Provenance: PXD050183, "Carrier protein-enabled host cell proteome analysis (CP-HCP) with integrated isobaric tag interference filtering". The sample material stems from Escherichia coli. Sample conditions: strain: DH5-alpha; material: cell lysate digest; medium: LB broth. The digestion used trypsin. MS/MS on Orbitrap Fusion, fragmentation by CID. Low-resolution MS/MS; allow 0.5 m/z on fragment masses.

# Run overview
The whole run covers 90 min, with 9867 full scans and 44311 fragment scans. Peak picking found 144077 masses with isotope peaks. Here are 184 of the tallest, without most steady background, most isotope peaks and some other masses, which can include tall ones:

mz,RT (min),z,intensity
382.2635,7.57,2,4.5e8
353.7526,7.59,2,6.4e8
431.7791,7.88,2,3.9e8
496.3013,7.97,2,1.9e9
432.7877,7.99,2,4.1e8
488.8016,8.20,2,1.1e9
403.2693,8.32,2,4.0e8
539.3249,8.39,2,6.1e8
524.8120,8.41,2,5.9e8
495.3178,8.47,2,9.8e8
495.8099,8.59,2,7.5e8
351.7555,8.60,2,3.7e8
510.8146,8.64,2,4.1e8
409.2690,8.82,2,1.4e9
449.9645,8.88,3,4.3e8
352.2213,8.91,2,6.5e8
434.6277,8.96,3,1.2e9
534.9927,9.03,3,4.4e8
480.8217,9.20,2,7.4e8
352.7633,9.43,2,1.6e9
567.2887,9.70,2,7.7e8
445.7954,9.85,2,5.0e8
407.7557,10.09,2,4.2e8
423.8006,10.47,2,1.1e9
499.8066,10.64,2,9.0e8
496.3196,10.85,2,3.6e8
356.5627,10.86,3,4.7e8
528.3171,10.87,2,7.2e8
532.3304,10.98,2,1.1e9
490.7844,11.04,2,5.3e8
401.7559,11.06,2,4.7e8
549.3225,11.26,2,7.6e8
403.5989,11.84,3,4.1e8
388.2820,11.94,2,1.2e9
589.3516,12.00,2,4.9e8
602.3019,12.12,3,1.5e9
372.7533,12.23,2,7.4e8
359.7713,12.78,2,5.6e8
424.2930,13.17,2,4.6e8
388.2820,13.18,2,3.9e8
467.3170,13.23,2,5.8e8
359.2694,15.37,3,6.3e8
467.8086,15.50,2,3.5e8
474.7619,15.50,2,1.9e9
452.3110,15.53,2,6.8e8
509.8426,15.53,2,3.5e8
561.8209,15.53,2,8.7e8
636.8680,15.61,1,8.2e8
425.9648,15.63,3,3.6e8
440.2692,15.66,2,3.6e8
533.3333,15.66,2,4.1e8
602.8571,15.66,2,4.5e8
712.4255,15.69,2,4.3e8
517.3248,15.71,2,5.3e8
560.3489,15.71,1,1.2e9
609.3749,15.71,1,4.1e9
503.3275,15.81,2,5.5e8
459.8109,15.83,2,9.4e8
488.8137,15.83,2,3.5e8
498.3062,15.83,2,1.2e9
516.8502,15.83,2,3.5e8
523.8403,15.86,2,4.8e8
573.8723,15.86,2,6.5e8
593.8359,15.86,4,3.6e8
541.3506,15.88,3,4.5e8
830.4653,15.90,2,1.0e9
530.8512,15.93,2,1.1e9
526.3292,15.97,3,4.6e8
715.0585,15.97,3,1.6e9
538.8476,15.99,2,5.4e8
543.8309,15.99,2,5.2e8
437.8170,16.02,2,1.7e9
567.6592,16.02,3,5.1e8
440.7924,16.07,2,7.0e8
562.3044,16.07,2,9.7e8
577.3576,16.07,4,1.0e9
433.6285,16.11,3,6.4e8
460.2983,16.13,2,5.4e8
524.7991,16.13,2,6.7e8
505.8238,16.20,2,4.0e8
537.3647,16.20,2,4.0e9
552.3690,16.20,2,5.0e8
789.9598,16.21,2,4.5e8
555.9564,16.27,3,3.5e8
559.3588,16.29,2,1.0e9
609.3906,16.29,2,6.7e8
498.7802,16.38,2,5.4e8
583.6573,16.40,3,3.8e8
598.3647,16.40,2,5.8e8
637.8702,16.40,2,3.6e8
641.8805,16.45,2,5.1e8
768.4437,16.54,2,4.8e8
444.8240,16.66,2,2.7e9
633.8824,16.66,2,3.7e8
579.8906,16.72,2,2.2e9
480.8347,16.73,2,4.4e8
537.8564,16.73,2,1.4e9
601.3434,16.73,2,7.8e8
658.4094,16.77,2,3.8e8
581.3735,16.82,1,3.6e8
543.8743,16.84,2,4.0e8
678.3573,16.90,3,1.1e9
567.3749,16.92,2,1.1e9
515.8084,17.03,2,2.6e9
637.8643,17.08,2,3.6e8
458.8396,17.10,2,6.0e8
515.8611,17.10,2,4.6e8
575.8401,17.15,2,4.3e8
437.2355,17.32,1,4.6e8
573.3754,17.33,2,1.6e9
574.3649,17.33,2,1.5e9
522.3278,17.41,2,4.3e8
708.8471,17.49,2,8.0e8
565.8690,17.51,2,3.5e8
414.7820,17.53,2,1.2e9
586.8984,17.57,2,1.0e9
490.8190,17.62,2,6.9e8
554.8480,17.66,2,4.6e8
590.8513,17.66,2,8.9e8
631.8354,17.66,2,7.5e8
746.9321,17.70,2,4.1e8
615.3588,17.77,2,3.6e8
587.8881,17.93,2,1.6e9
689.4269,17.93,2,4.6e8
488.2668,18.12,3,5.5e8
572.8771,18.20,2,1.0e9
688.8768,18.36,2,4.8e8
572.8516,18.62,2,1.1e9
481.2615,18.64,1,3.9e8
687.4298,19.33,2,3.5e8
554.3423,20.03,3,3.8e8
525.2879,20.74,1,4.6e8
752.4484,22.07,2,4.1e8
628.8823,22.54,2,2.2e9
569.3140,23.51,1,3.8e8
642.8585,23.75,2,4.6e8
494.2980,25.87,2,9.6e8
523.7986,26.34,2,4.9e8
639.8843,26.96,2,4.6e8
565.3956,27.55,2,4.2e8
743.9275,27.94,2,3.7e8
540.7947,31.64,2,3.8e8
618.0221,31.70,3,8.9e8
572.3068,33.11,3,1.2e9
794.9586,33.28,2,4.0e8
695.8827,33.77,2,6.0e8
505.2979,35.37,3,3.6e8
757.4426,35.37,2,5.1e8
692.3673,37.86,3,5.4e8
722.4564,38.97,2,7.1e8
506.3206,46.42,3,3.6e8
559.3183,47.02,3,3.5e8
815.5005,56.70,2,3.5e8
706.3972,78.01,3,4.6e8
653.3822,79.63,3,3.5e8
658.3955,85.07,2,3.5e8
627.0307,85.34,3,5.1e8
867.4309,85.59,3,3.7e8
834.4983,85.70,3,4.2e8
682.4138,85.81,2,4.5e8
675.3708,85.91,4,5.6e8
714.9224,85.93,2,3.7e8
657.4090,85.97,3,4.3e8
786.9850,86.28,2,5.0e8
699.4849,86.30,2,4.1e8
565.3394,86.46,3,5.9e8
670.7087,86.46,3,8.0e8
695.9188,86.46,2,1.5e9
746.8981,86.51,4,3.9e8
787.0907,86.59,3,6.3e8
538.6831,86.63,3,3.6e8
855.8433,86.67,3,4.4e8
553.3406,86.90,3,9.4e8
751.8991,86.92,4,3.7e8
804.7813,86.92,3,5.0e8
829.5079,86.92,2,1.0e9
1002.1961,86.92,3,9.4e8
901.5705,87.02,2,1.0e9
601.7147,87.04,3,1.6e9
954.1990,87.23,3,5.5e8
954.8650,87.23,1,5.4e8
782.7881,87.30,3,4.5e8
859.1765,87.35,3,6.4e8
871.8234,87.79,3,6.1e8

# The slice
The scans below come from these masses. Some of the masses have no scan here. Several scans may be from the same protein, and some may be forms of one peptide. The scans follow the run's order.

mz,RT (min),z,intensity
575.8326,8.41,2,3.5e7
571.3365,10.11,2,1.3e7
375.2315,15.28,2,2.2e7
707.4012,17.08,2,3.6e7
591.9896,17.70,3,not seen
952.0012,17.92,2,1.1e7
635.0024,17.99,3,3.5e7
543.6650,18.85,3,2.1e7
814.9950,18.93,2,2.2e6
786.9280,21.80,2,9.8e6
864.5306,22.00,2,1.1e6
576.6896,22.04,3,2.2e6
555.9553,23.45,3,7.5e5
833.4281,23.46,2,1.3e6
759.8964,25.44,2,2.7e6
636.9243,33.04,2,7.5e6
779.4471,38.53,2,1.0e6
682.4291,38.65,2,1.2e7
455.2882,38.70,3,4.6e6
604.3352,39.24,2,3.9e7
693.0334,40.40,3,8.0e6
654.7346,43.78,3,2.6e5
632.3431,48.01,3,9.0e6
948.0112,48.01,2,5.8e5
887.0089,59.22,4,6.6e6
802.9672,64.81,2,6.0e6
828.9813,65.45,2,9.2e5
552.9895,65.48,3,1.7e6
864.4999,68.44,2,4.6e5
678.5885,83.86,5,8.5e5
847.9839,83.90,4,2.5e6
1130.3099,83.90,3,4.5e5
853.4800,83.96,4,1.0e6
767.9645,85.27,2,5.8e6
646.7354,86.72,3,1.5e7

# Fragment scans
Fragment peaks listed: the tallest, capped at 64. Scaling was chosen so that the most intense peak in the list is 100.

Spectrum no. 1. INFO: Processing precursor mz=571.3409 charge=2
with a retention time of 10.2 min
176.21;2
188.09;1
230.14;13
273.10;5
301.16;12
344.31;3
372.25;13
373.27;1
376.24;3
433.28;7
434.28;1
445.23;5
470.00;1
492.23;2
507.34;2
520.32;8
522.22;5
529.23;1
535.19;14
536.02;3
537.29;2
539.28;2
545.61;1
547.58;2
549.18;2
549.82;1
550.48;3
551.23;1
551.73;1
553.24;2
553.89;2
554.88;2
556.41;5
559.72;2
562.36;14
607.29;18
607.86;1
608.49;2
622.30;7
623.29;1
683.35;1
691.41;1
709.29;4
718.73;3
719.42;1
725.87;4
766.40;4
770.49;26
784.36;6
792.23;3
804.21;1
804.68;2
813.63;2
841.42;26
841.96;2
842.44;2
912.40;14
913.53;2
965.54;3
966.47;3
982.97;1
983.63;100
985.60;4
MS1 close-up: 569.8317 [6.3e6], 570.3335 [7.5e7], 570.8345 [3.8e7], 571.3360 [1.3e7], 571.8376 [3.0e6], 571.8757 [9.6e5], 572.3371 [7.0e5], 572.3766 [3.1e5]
Top candidate: [+229.1629]-AAYSSGK[+229.1629] (0.99)
Protein: Bifunctional aldehyde-alcohol dehydrogenase AdhE (adhE, P0A9Q8)
What each peak is:
a1	273.10
b1	301.16
a2	344.31
b2	372.25
b2 isotope	373.27
y1	376.24
y2	433.28
y2 isotope	434.28
a3	507.34
y3	520.32
b3	535.19
b3 isotope	536.02
parent-H2O++	562.36
y4	607.29
b4	622.30
b4 isotope	623.29
b5	709.29
b6	766.40
y5	770.49
y6	841.42

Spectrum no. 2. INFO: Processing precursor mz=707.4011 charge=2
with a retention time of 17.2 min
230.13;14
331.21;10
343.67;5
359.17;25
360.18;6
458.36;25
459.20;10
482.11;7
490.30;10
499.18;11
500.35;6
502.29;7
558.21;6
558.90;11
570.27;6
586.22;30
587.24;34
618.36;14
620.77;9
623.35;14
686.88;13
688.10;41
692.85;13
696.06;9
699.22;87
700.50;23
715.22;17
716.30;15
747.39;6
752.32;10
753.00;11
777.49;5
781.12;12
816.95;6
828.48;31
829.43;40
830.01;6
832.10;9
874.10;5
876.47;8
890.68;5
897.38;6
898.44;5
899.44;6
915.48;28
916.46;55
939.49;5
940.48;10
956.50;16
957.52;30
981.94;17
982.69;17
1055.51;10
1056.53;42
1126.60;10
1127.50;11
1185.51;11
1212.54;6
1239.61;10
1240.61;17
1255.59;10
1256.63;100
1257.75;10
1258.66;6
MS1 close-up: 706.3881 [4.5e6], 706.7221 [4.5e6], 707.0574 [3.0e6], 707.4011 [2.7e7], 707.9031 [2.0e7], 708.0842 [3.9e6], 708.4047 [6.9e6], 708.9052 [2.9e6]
Top candidate: [+229.1629]-EVQEISPNLR (0.99)
Protein: UPF0325 protein YaeH (yaeH, P62769)
What each peak is:
a1	331.21
b1	359.17
b1 isotope	360.18
b2	458.36
b2 isotope	459.20
y4-NH3	482.11
y4	499.18
a3	558.21
b3 or y5	586.22
y6	699.22
b4	715.22
y7	828.48
b6-H2O	897.38
b6	915.48
y8-NH3	939.49
y8	956.50
y9	1055.51
b8	1126.60
b9	1239.61

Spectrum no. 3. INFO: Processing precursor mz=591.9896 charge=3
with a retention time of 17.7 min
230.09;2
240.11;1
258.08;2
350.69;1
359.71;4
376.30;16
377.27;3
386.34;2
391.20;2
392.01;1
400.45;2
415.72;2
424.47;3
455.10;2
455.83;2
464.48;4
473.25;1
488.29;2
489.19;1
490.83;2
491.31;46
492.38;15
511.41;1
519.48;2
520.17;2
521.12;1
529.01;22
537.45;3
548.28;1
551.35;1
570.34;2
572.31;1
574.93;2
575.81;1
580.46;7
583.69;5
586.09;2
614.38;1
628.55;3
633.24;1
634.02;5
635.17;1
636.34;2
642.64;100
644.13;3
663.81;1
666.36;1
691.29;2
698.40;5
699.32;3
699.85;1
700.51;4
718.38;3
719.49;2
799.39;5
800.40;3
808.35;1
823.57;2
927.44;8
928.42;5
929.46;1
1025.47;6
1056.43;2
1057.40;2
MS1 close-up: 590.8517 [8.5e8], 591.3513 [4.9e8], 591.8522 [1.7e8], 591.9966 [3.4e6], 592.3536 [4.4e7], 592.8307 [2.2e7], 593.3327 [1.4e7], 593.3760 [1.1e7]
Top candidate: [+229.1629]-YASFTQEQVDK[+229.1629] (0.99)
Protein: Bifunctional aldehyde-alcohol dehydrogenase AdhE (adhE, P0A9Q8)
What each peak is:
y4++	359.71
y1	376.30
y1 isotope	377.27
b5++	400.45
y5++	424.47
y2	491.31
y2 isotope	492.38
b7++	529.01
b9++	642.64
b4	698.40
y4	718.38
b5	799.39
b5 isotope	800.40
b6	927.44
b6 isotope	928.42
b7	1056.43

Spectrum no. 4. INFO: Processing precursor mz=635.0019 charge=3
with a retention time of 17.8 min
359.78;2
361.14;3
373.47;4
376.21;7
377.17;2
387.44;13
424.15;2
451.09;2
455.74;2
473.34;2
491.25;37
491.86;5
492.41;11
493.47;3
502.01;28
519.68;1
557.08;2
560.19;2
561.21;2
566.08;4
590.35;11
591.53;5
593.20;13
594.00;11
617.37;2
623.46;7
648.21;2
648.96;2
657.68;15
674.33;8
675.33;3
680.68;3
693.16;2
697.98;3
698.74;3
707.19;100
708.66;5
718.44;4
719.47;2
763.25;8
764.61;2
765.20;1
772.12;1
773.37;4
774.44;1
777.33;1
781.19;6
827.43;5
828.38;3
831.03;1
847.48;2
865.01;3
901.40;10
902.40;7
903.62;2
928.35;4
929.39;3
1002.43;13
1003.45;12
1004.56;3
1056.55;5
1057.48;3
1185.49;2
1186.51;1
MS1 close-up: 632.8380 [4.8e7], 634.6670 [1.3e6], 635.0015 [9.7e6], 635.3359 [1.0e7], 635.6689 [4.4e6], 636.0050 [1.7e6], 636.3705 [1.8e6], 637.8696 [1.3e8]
Compared with scan 3, the neutral mass is about 129.04 Da heavier. Recurring here: scan 3's y1, y2, y4 and y4++. Shifted by that mass, divided by the ion's charge: that scan's b4 to 827.43 (b5 here), b5 to 928.35 (b6 here), b6 to 1056.55 (b7 here), b7 to 1185.49 (b8 here), b9++ to 707.19 (b10++ here).
Top candidate: [+229.1629]-EYASFTQEQVDK[+229.1629] (0.99)
Protein: Bifunctional aldehyde-alcohol dehydrogenase AdhE (adhE, P0A9Q8)
What each peak is:
y4++	359.78
y1	376.21
y1 isotope	377.17
b6-H2O++	455.74
y2-H2O	473.34
y2	491.25
y3	590.35
y3 isotope	591.53
b3 or b8++	593.20
b9++	657.68
b10++	707.19
y4	718.44
y4 isotope	719.47
b5	827.43
b5 isotope	828.38
b6	928.35
b6 isotope	929.39
b7	1056.55
b7 isotope	1057.48
b8	1185.49
b8 isotope	1186.51

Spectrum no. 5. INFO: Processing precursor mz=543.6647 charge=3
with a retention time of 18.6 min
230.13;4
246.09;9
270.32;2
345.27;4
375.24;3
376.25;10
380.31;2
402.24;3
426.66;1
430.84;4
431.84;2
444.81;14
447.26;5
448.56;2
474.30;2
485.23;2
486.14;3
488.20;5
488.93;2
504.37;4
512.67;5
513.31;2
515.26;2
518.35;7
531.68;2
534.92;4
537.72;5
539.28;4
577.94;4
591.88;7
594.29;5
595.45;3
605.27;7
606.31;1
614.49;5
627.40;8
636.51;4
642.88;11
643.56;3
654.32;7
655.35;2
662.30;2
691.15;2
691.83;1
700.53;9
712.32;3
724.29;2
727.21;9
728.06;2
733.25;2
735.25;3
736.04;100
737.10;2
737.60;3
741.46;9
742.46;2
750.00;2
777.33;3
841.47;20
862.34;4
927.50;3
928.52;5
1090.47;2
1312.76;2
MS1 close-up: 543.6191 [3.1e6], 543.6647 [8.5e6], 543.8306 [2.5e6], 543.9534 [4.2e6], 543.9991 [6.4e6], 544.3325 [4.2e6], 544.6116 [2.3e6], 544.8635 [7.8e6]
Top candidate: [+229.1629]-DK[+229.1629]GEFFAK[+229.1629] (0.99)
Protein: UPF0325 protein YaeH (yaeH, P62769)
What each peak is:
b1	345.27
y1	376.25
b4++	444.81
y2	447.26
b5++	518.35
b6++	591.88
y3	594.29
b7++	627.40
y7++	642.88
y4	741.46
y6	927.50

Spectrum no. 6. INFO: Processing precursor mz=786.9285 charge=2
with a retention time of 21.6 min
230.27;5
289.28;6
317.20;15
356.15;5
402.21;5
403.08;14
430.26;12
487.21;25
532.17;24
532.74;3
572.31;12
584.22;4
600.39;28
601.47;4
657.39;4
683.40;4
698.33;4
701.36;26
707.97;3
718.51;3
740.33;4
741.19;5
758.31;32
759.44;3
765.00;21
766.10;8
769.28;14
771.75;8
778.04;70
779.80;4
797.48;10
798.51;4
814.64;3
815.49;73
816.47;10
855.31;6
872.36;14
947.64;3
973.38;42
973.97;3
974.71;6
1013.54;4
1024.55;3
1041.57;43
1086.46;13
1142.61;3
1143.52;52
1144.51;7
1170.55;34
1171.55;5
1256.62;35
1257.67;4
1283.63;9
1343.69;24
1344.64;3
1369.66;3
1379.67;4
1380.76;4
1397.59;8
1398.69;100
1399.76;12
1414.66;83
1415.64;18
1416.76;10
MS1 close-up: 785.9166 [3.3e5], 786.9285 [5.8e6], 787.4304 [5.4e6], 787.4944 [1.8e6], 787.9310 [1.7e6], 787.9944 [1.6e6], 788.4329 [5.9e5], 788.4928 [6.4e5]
Top candidate: [+229.1629]-SLGITNPEEIDR (0.99)
Protein: UPF0325 protein YaeH (yaeH, P62769)
What each peak is:
a1	289.28
b1	317.20
a2	402.21
y3	403.08
b2	430.26
b3	487.21
y4	532.17
a4 or y10++	572.31
b4	600.39
b4 isotope	601.47
b5-H2O	683.40
b5	701.36
y6-H2O	740.33
y6	758.31
y6 isotope	759.44
parent-H2O++	778.04
b6-H2O	797.48
b6	815.49
b6 isotope	816.47
y7-NH3	855.31
y7	872.36
y8	973.38
a8	1013.54
b8-NH3	1024.55
b8	1041.57
y9	1086.46
a9	1142.61
y10	1143.52
y10 isotope	1144.51
b9	1170.55
b9 isotope	1171.55
y11	1256.62
y11 isotope	1257.67
b10	1283.63
b11	1398.69
b11 isotope	1399.76

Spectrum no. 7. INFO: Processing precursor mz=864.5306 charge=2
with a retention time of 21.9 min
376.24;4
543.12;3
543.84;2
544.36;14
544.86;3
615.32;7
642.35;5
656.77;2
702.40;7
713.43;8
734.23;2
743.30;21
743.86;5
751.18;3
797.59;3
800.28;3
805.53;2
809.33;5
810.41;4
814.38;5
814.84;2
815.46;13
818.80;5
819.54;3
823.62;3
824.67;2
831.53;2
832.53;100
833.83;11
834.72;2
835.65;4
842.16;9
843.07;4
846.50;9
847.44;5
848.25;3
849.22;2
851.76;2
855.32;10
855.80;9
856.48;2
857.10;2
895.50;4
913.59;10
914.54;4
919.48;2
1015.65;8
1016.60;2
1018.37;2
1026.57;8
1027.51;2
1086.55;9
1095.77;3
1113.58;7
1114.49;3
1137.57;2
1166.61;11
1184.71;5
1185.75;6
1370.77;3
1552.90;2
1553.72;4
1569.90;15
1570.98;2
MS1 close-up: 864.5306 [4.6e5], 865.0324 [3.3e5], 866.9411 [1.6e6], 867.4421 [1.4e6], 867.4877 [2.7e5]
Top candidate: [+229.1629]-QGQVATVLSAPAK[+229.1629] (0.99)
Protein: Bifunctional aspartokinase/homoserine dehydrogenase 1 (thrA, P00561)
What each peak is:
y1	376.24
y3	544.36
y4	615.32
b4	642.35
y5	702.40
b5	713.43
b6	814.38
y6	815.46
parent-H2O++	855.32
b7-H2O	895.50
b7	913.59
y8	1015.65
y8 isotope	1016.60
b8	1026.57
b8 isotope	1027.51
y9	1086.55
b9	1113.58
b9 isotope	1114.49
b10-H2O	1166.61
b10	1184.71
y10	1185.75
y12	1370.77

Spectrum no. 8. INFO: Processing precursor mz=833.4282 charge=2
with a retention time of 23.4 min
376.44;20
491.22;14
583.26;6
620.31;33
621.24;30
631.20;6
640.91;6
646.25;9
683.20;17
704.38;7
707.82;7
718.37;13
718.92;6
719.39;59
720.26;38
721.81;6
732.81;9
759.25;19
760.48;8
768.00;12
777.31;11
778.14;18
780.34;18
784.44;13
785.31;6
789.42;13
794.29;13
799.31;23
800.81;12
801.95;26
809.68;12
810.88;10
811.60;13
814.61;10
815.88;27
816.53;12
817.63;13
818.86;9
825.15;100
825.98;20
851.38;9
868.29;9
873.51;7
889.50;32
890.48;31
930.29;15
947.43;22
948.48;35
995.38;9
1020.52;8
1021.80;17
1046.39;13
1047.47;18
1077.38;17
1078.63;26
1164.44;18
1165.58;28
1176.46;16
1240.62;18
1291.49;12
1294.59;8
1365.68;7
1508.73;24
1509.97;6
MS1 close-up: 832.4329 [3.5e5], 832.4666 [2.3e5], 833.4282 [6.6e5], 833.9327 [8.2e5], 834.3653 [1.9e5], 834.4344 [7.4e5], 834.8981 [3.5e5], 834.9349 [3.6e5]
Top candidate: MAVAESGMGIVEDK[+229.1629] (0.99)
Protein: Bifunctional aldehyde-alcohol dehydrogenase AdhE (adhE, P0A9Q8)
What each peak is:
y2	491.22
y9++	583.26
y3	620.31
b7	646.25
y4	719.39
y13++	768.00
b8	777.31
y6	889.50
b10	947.43
y7	1020.52
b11	1046.39

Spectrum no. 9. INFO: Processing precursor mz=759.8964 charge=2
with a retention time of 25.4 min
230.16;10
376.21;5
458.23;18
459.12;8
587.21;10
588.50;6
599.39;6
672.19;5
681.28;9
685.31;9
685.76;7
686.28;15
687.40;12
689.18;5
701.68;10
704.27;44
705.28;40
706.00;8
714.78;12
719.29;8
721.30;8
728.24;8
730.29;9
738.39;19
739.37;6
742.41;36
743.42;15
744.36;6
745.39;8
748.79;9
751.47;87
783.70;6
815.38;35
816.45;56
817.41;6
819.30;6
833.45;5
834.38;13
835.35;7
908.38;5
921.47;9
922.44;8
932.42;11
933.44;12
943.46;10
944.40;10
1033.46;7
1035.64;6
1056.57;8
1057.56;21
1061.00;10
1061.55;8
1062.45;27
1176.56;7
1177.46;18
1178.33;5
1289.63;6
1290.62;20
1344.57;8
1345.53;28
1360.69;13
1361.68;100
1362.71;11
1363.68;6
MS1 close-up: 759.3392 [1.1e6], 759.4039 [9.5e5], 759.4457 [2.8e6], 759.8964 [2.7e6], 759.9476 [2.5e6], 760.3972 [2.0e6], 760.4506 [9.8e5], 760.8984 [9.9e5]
Top candidate: [+229.1629]-IDELDQIC[+57.0215]QR (0.99)
Protein: UPF0325 protein YaeH (yaeH, P62769)
What each peak is:
b2	458.23
b3	587.21
y5-H2O	686.28
y5	704.27
b5	815.38
y6	819.30
y7	932.42
b6	943.46
b7	1056.57
y8	1061.55
y9	1176.56
b9	1344.57

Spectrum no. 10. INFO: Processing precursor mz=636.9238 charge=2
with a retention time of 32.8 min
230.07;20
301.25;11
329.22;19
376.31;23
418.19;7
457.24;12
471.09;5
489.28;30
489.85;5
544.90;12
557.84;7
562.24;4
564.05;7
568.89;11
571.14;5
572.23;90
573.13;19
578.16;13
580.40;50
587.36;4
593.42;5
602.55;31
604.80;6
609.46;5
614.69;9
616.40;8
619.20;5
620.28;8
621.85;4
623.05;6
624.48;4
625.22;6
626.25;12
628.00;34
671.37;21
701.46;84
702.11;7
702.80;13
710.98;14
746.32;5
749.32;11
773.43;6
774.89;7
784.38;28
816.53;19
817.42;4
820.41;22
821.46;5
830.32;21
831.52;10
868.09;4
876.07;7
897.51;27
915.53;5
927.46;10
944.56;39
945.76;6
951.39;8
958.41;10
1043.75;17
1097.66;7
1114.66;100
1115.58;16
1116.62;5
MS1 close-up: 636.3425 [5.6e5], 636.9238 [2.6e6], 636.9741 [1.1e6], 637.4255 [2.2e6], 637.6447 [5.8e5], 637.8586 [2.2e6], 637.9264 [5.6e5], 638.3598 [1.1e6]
Top candidate: [+229.1629]-VQDVILK[+229.1629] (0.99)
Protein: Bifunctional aldehyde-alcohol dehydrogenase AdhE (adhE, P0A9Q8)
What each peak is:
a1	301.25
b1	329.22
y1	376.31
b2	457.24
y2	489.28
b3	572.23
b3 isotope	573.13
y3	602.55
parent-H2O++	628.00
b4	671.37
y4	701.46
b5	784.38
y5	816.53
y5 isotope	817.42
b6	897.51
y6-NH3	927.46
y6	944.56

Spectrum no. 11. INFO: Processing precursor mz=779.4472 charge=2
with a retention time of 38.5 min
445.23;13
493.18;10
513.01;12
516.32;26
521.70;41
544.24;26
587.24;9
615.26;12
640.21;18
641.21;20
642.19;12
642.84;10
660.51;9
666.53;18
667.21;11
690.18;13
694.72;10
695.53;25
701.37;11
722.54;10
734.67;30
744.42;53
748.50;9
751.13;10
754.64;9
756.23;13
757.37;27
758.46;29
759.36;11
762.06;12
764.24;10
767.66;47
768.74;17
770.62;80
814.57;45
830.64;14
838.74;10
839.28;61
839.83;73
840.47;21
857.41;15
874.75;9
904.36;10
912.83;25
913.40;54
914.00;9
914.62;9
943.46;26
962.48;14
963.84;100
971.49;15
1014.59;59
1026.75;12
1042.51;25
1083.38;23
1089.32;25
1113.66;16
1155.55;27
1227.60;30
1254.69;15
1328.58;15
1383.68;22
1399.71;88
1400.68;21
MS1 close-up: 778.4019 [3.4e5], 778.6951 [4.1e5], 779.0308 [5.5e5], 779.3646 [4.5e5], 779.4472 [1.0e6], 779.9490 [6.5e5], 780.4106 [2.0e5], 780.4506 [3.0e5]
Top candidate: [+229.1629]-TNVAELNALVER (0.99)
Protein: Bifunctional aldehyde-alcohol dehydrogenase AdhE (adhE, P0A9Q8)
What each peak is:
b2	445.23
a3 or y4	516.32
b3	544.24
y5	587.24
b4	615.26
y6	701.37
b5	744.42
parent-H2O++	770.62
y7	814.57
b6	857.41
y8	943.46
b7	971.49
y9	1014.59
b8	1042.51
y10	1113.66
b9	1155.55
y11	1227.60
b10	1254.69
b11	1383.68

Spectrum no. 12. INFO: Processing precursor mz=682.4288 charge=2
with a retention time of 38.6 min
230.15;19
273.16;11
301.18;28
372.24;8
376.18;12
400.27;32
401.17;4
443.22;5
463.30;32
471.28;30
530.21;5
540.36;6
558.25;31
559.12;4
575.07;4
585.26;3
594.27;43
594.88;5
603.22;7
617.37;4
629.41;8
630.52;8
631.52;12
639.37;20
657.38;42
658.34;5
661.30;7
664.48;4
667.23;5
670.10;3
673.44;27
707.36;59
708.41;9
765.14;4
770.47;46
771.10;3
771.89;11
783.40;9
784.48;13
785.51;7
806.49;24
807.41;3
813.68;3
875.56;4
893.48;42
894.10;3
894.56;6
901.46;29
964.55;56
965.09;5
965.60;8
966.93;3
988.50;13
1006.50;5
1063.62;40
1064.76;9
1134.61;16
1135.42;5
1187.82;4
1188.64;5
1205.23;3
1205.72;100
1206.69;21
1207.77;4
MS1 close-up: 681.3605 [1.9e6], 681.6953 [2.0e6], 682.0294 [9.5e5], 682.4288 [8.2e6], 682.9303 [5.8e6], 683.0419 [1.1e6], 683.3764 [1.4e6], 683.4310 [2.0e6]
Top candidate: [+229.1629]-AVASVLMSK[+229.1629] (0.99)
Protein: Bifunctional aldehyde-alcohol dehydrogenase AdhE (adhE, P0A9Q8)
What each peak is:
a1	273.16
b1	301.18
a2	372.24
y1	376.18
b2	400.27
b2 isotope	401.17
a3	443.22
y2	463.30
b3	471.28
b4-H2O	540.36
b4	558.25
b4 isotope	559.12
y3	594.27
a5	629.41
b5-H2O	639.37
b5	657.38
b5 isotope	658.34
parent-H2O++	673.44
y4	707.36
y4 isotope	708.41
b6	770.47
y5	806.49
y5 isotope	807.41
y6-H2O	875.56
y6	893.48
b7	901.46
y7	964.55
b8	988.50
y8	1063.62
y8 isotope	1064.76

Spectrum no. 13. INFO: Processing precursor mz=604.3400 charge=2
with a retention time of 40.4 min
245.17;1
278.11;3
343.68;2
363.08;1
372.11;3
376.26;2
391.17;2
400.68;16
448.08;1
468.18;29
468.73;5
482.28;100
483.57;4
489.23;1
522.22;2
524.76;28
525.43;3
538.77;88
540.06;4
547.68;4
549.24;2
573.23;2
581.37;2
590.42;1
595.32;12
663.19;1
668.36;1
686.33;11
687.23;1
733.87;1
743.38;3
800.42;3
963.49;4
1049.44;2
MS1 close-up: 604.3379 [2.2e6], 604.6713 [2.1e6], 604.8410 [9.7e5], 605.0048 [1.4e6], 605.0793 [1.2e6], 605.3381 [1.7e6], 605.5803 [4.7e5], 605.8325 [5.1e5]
Top candidate: [+229.1629]-FATHGGYLL (0.99)
Protein: Bifunctional aldehyde-alcohol dehydrogenase AdhE (adhE, P0A9Q8)
What each peak is:
y2	245.17
y3-NH3	391.17
b6++	400.68
b7++	482.28
y5	522.22
b8++	538.77
b3	549.24
parent-H2O++	595.32
b4-H2O	668.36
b4	686.33
b4 isotope	687.23
b5	743.38
b6	800.42
b7	963.49

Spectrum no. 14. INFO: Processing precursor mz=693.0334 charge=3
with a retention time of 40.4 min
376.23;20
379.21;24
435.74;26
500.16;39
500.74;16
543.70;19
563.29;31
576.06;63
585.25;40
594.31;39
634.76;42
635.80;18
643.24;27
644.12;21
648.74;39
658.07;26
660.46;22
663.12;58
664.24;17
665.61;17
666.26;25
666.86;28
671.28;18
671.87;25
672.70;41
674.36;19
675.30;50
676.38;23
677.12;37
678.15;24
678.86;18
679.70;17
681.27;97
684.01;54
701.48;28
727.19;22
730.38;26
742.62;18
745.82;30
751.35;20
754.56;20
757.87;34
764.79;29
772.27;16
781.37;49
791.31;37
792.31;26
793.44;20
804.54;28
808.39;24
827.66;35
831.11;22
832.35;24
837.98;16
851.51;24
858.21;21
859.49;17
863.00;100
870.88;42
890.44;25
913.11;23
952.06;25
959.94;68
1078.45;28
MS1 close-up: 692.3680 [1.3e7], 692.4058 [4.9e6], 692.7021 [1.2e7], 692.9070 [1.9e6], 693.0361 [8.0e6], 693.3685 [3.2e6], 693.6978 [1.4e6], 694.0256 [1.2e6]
Top candidate: [+229.1629]-AVGHYLESTVDIAESTR (0.99)
Protein: Bifunctional aspartokinase/homoserine dehydrogenase 1 (thrA, P00561)
What each peak is:
b5++	379.21
b6++	435.74
b8++	543.70
y5	563.29
b4 or b9++	594.31
b11++	701.48
y13++	742.62
b12++	757.87
y7	791.31
b14++	858.21
y8	890.44
b16++	952.06
y10	1078.45

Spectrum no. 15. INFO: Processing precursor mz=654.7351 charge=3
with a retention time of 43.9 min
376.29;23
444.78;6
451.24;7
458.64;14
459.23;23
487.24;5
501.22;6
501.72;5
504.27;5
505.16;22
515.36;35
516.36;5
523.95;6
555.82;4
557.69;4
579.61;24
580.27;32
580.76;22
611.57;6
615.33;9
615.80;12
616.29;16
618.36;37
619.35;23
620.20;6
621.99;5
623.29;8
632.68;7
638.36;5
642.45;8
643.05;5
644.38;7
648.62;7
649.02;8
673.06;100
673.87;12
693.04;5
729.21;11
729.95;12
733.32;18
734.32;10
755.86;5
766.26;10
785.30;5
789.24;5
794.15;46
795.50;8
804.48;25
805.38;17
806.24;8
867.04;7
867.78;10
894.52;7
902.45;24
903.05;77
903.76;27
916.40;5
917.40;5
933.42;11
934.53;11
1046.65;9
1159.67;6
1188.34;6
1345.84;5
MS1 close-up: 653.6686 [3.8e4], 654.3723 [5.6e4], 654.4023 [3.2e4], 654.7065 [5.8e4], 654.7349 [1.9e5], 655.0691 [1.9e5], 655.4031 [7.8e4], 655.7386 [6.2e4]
Top candidate: [+229.1629]-K[+229.1629]ISEIEADLEK[+229.1629] (0.99)
Protein: UPF0325 protein YaeH (yaeH, P62769)
What each peak is:
y1	376.29
b4++ or y6-NH3++	459.23
y2-H2O	487.24
y2	505.16
b5++	515.36
y7++	523.95
b6++	580.27
b7++	615.80
y3	618.36
y9-NH3++ or y9-H2O++	623.29
b8++	673.06
b9++	729.21
y4	733.32
y4 isotope	734.32
b10++	794.15
y5	804.48
y6	933.42
y7	1046.65

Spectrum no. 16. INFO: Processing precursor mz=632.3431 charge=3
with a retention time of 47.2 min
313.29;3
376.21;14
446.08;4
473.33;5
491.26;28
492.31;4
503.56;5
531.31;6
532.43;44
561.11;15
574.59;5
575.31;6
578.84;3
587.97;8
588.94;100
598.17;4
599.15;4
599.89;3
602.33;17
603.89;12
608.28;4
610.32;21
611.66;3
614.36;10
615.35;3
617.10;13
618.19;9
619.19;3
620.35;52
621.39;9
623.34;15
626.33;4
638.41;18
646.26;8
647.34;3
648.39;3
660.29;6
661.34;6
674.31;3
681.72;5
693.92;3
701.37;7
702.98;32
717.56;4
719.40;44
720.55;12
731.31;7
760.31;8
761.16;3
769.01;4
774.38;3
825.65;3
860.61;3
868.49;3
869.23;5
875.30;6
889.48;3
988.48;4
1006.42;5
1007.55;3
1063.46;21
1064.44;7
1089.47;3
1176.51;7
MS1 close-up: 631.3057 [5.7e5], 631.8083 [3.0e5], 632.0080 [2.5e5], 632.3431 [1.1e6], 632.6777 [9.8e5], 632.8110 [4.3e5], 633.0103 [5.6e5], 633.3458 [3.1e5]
Compared with scan 8, the neutral mass is about 229.17 Da heavier. Shared peaks include scan 8's y2, y3, y4 and y6. Shifted by that mass: scan 8's b8 to 1006.42, b10 to 1176.51.
Top candidate: [+229.1629]-MAVAESGMGIVEDK[+229.1629] (0.99)
Protein: Bifunctional aldehyde-alcohol dehydrogenase AdhE (adhE, P0A9Q8)
What each peak is:
y1	376.21
y2-H2O	473.33
y2	491.26
y2 isotope	492.31
b3	531.31
b9++	532.43
b10++	588.94
b4	602.33
y3	620.35
y3 isotope	621.39
b11++ or y10-H2O++	638.41
y4-H2O	701.37
b12++	702.98
y4	719.40
y4 isotope	720.55
b5	731.31
b13++	760.31
y6	889.48
b8-H2O	988.48
b8	1006.42
b8 isotope	1007.55
b9	1063.46
b9 isotope	1064.44
b10	1176.51

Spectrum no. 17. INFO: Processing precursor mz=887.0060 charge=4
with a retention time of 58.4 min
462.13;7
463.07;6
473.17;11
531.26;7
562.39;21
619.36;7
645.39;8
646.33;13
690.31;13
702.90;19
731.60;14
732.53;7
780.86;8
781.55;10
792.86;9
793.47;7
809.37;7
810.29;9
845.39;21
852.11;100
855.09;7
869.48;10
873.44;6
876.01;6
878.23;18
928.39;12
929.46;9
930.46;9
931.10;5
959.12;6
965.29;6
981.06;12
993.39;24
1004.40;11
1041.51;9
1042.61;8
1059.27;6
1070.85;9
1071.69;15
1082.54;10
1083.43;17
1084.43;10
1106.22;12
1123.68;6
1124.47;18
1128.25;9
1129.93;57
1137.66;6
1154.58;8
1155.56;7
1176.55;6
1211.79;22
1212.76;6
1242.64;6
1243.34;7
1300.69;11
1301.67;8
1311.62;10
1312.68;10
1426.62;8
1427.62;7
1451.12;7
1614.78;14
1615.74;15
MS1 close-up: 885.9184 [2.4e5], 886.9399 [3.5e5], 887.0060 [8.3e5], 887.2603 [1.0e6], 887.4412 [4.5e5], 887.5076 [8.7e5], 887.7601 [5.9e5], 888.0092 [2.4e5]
Top candidate: [+229.1629]-AAYSSGK[+229.1629]PAIGVGAGNTPVVIDETADIK[+229.1629]R (0.99)
Protein: Bifunctional aldehyde-alcohol dehydrogenase AdhE (adhE, P0A9Q8)
What each peak is:
y7++	531.26
b7++	562.39
b9++	646.33
b10++	702.90
b11++	731.60
b12++	780.86
b14++	845.39
b15++	873.44
b16++	930.46
b17++	981.06
y17++	993.39
y26+++	1004.40
y28+++	1082.54
b7	1123.68
b28+++	1124.47
y8	1176.55
y22++	1211.79
b22++	1242.64
b26++	1451.12

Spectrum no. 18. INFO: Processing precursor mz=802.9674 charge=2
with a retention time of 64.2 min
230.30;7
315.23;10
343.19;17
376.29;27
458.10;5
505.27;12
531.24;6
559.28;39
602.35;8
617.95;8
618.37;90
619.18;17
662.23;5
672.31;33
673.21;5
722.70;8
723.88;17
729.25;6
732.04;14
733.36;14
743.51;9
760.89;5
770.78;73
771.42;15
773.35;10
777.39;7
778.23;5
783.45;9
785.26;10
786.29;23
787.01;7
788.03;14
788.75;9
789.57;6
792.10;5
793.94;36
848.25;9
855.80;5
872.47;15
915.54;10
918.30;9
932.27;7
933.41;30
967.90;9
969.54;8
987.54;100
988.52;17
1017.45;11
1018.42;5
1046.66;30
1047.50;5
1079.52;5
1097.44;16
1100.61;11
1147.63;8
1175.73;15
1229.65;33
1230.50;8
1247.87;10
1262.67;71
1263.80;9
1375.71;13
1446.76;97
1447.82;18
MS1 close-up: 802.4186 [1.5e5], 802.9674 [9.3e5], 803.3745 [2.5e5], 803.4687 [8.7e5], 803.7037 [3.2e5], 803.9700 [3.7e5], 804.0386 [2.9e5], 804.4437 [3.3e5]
Against scan 15, this peptide measures about 357.26 Da lighter. Shared peaks include scan 15's y1, y2, y3, y4, y6 and y7.
Top candidate: [+229.1629]-ISEIEADLEK[+229.1629] (0.99)
Protein: UPF0325 protein YaeH (yaeH, P62769)
What each peak is:
a1	315.23
b1	343.19
y1	376.29
y2	505.27
a3	531.24
b3	559.28
y3	618.37
y3 isotope	619.18
b4	672.31
b4 isotope	673.21
y4	733.36
b5-H2O	783.45
parent-H2O++	793.94
b6	872.47
y6-H2O	915.54
y6	933.41
b7-H2O	969.54
b7	987.54
b7 isotope	988.52
y7	1046.66
y7 isotope	1047.50
b8	1100.61
y8	1175.73
b9	1229.65
b9 isotope	1230.50
y9	1262.67
y9 isotope	1263.80

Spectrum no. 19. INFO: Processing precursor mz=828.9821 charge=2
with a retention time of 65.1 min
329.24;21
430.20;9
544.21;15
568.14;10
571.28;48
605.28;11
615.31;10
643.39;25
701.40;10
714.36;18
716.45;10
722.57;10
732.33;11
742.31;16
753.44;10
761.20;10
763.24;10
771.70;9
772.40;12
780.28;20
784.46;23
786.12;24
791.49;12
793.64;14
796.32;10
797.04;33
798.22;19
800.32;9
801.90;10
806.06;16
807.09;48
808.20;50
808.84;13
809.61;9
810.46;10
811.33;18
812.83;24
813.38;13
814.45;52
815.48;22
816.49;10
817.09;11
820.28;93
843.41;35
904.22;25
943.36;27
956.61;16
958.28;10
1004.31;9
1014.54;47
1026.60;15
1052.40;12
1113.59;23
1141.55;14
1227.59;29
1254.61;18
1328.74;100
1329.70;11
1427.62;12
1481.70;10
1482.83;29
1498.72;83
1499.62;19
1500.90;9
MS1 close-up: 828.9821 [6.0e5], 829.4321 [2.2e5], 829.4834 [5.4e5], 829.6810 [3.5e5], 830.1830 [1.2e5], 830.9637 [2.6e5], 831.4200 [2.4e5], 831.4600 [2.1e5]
Relative to scan 11, the neutral mass is about 99.07 Da heavier. The peaks in common include that scan's y6, y7, y8, y9, y10 and y11. Shifted by that mass: that scan's b2 to 544.21 (b3 here), b3 to 643.39 (b4 here), b4 to 714.36 (b5 here), b5 to 843.41 (b6 here), b6 to 956.61 (b7 here).
Top candidate: [+229.1629]-VTNVAELNALVER (0.99)
Protein: Bifunctional aldehyde-alcohol dehydrogenase AdhE (adhE, P0A9Q8)
What each peak is:
b1	329.24
b2	430.20
b3	544.21
a4	615.31
b4	643.39
y6	701.40
b5	714.36
y7	814.45
y7 isotope	815.48
parent-H2O++	820.28
b6	843.41
y8	943.36
b7	956.61
y9	1014.54
y10	1113.59
b9	1141.55
y11	1227.59
b10	1254.61
y12	1328.74
y12 isotope	1329.70
b12	1482.83

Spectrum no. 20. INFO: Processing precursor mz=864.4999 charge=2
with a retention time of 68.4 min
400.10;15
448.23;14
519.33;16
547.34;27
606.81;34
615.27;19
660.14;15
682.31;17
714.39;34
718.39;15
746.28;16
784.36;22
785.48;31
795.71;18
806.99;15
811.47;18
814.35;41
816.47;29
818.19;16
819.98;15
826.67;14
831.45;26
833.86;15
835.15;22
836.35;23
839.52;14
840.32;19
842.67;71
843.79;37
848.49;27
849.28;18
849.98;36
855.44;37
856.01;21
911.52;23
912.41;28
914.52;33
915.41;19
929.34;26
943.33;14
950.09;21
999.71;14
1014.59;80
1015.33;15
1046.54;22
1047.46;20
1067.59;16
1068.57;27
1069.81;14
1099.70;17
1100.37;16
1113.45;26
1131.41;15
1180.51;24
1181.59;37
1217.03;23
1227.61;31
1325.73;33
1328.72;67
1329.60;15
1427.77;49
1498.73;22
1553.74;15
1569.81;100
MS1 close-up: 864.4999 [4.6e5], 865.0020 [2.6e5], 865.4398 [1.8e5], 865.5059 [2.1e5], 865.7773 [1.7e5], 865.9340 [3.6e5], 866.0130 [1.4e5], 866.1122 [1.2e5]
Relative to scan 19, the neutral mass is about 71.04 Da heavier. The peaks in common include scan 19's y7, y9, y11 and y12. Moved by the same mass: scan 19's b3 to 615.27 (b4 here), b4 to 714.39 (b5 here), b5 to 785.48 (b6 here), b6 to 914.52 (b7 here), b10 to 1325.73 (b11 here).
Top candidate: [+229.1629]-AVTNVAELNALVER (0.99)
Protein: Bifunctional aldehyde-alcohol dehydrogenase AdhE (adhE, P0A9Q8)
What each peak is:
b4	615.27
b5	714.39
b6	785.48
y7	814.35
parent-H2O++	855.44
b7	914.52
b7 isotope	915.41
y9	1014.59
y11	1227.61
b11	1325.73
y12	1328.72
y12 isotope	1329.60
y13	1427.77
b13	1553.74

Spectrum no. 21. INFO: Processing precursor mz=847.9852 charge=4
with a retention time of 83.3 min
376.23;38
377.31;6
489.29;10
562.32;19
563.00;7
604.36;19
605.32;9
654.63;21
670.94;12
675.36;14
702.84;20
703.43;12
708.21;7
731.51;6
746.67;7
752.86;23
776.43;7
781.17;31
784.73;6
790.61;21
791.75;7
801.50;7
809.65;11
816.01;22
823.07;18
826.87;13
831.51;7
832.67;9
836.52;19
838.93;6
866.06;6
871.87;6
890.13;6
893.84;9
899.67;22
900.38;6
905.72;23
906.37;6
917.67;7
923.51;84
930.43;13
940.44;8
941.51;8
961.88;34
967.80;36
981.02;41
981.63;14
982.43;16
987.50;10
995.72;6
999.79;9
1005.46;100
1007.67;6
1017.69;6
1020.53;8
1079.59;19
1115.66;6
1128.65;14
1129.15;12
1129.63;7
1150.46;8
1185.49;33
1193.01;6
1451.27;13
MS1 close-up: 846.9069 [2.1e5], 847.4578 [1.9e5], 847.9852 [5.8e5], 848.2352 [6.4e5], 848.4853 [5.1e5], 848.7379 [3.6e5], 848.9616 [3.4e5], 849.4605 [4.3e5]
Relative to scan 17, the neutral mass is about 156.08 Da lighter. The peaks in common include that scan's b7++, b10++, b11++, b12++, b16++, b17++ and b26++. Shifted by that mass: scan 17's y8 to 1020.53 (y7 here).
Top candidate: [+229.1629]-AAYSSGK[+229.1629]PAIGVGAGNTPVVIDETADIK[+229.1629] (0.99)
Protein: Bifunctional aldehyde-alcohol dehydrogenase AdhE (adhE, P0A9Q8)
What each peak is:
y1	376.23
y1 isotope	377.31
y2	489.29
b7++	562.32
y3	604.36
y3 isotope	605.32
y4	675.36
b10++	702.84
b11++	731.51
y5	776.43
b12++	781.17
b13++	809.65
y24+++	923.51
b16++	930.43
b17++	981.02
y7	1020.53
b19++	1079.59
y8-H2O	1115.66
b20++	1128.65
b21++	1185.49
b26++	1451.27

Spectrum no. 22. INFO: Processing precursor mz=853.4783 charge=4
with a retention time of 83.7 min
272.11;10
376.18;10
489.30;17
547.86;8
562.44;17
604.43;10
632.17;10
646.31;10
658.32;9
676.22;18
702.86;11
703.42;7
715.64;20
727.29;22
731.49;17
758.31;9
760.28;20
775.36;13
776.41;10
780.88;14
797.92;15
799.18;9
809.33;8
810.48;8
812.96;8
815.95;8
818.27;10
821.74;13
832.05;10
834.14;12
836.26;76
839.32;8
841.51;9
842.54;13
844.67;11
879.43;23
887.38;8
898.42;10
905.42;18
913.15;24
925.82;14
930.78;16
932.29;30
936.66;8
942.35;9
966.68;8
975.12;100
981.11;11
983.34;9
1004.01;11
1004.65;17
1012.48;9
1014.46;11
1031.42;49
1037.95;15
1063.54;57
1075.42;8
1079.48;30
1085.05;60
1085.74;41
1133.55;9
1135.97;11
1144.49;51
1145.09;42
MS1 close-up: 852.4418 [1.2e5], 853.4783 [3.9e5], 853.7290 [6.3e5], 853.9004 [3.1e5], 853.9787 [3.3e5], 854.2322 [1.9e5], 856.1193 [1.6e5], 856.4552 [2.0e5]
Top candidate: no confident match

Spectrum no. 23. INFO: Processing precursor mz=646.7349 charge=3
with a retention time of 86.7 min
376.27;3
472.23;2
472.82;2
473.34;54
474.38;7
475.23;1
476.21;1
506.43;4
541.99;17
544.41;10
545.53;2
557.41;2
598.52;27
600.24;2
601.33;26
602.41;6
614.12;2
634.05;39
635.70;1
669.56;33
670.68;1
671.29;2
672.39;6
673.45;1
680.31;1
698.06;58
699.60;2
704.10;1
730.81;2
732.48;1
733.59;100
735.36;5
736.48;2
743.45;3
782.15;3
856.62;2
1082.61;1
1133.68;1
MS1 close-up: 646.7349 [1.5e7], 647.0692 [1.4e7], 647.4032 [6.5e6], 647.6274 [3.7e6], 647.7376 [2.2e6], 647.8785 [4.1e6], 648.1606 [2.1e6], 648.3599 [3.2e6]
Top candidate: [+229.1629]-AADIVLQAAIAAGAPK[+229.1629] (0.99)
Protein: Bifunctional aldehyde-alcohol dehydrogenase AdhE (adhE, P0A9Q8)
What each peak is:
y1	376.27
y2	473.34
y2 isotope	474.38
b8++	506.43
b9++	541.99
y3	544.41
y3 isotope	545.53
b10++	598.52
b4	600.24
y4	601.33
y4 isotope	602.41
b11++	634.05
b12++	669.56
y5	672.39
y5 isotope	673.45
b13++	698.06
b5	699.60
b14++	733.59
y6	743.45
b15++	782.15
b9	1082.61

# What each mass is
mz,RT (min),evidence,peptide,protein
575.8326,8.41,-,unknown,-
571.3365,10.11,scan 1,[+229.1629]-AAYSSGK[+229.1629],adhE
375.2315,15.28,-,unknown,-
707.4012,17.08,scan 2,[+229.1629]-EVQEISPNLR,yaeH
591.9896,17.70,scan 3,[+229.1629]-YASFTQEQVDK[+229.1629],adhE
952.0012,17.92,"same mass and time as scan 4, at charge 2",[+229.1629]-EYASFTQEQVDK[+229.1629],adhE
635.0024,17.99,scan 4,[+229.1629]-EYASFTQEQVDK[+229.1629],adhE
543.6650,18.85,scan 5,[+229.1629]-DK[+229.1629]GEFFAK[+229.1629],yaeH
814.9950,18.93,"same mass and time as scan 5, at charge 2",[+229.1629]-DK[+229.1629]GEFFAK[+229.1629],yaeH
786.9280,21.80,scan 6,[+229.1629]-SLGITNPEEIDR,yaeH
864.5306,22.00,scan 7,[+229.1629]-QGQVATVLSAPAK[+229.1629],thrA
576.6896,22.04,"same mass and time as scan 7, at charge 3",[+229.1629]-QGQVATVLSAPAK[+229.1629],thrA
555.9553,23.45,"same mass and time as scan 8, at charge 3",MAVAESGMGIVEDK[+229.1629],adhE
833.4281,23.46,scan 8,MAVAESGMGIVEDK[+229.1629],adhE
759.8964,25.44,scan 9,[+229.1629]-IDELDQIC[+57.0215]QR,yaeH
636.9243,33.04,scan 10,[+229.1629]-VQDVILK[+229.1629],adhE
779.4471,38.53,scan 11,[+229.1629]-TNVAELNALVER,adhE
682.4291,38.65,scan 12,[+229.1629]-AVASVLMSK[+229.1629],adhE
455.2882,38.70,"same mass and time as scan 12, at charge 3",[+229.1629]-AVASVLMSK[+229.1629],adhE
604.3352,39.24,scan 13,[+229.1629]-FATHGGYLL,adhE
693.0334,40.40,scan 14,[+229.1629]-AVGHYLESTVDIAESTR,thrA
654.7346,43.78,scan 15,[+229.1629]-K[+229.1629]ISEIEADLEK[+229.1629],yaeH
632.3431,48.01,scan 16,[+229.1629]-MAVAESGMGIVEDK[+229.1629],adhE
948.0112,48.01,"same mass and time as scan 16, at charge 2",[+229.1629]-MAVAESGMGIVEDK[+229.1629],adhE
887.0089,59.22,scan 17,[+229.1629]-AAYSSGK[+229.1629]PAIGVGAGNTPVVIDETADIK[+229.1629]R,adhE
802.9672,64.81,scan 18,[+229.1629]-ISEIEADLEK[+229.1629],yaeH
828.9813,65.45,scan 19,[+229.1629]-VTNVAELNALVER,adhE
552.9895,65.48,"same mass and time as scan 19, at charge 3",[+229.1629]-VTNVAELNALVER,adhE
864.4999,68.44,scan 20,[+229.1629]-AVTNVAELNALVER,adhE
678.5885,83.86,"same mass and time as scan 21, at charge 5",[+229.1629]-AAYSSGK[+229.1629]PAIGVGAGNTPVVIDETADIK[+229.1629],adhE
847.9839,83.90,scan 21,[+229.1629]-AAYSSGK[+229.1629]PAIGVGAGNTPVVIDETADIK[+229.1629],adhE
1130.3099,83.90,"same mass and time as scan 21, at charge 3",[+229.1629]-AAYSSGK[+229.1629]PAIGVGAGNTPVVIDETADIK[+229.1629],adhE
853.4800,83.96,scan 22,unknown,-
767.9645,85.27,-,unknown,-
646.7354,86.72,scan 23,[+229.1629]-AADIVLQAAIAAGAPK[+229.1629],adhE

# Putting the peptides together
- Scans 1, 3, 4, 8, 10, 11, 12, 13, 16, 17, 19, 20, 21 and 23: 13 peptides of Bifunctional aldehyde-alcohol dehydrogenase AdhE (adhE, P0A9Q8). These scans cover residues 2-15, 22-33, 52-65, 149-164, 201-238, 266-274 and 282-288 of its 891 residues.
- Scans 2, 5, 6, 9, 15 and 18: 6 peptides of UPF0325 protein YaeH (yaeH, P62769). These scans cover residues 7-18, 37-44, 68-77, 80-89 and 114-124 of its 128 residues.
- Scans 7 and 14: 2 peptides of Bifunctional aspartokinase/homoserine dehydrogenase 1 (thrA, P00561). These scans cover residues 30-42 and 156-172 of its 820 residues.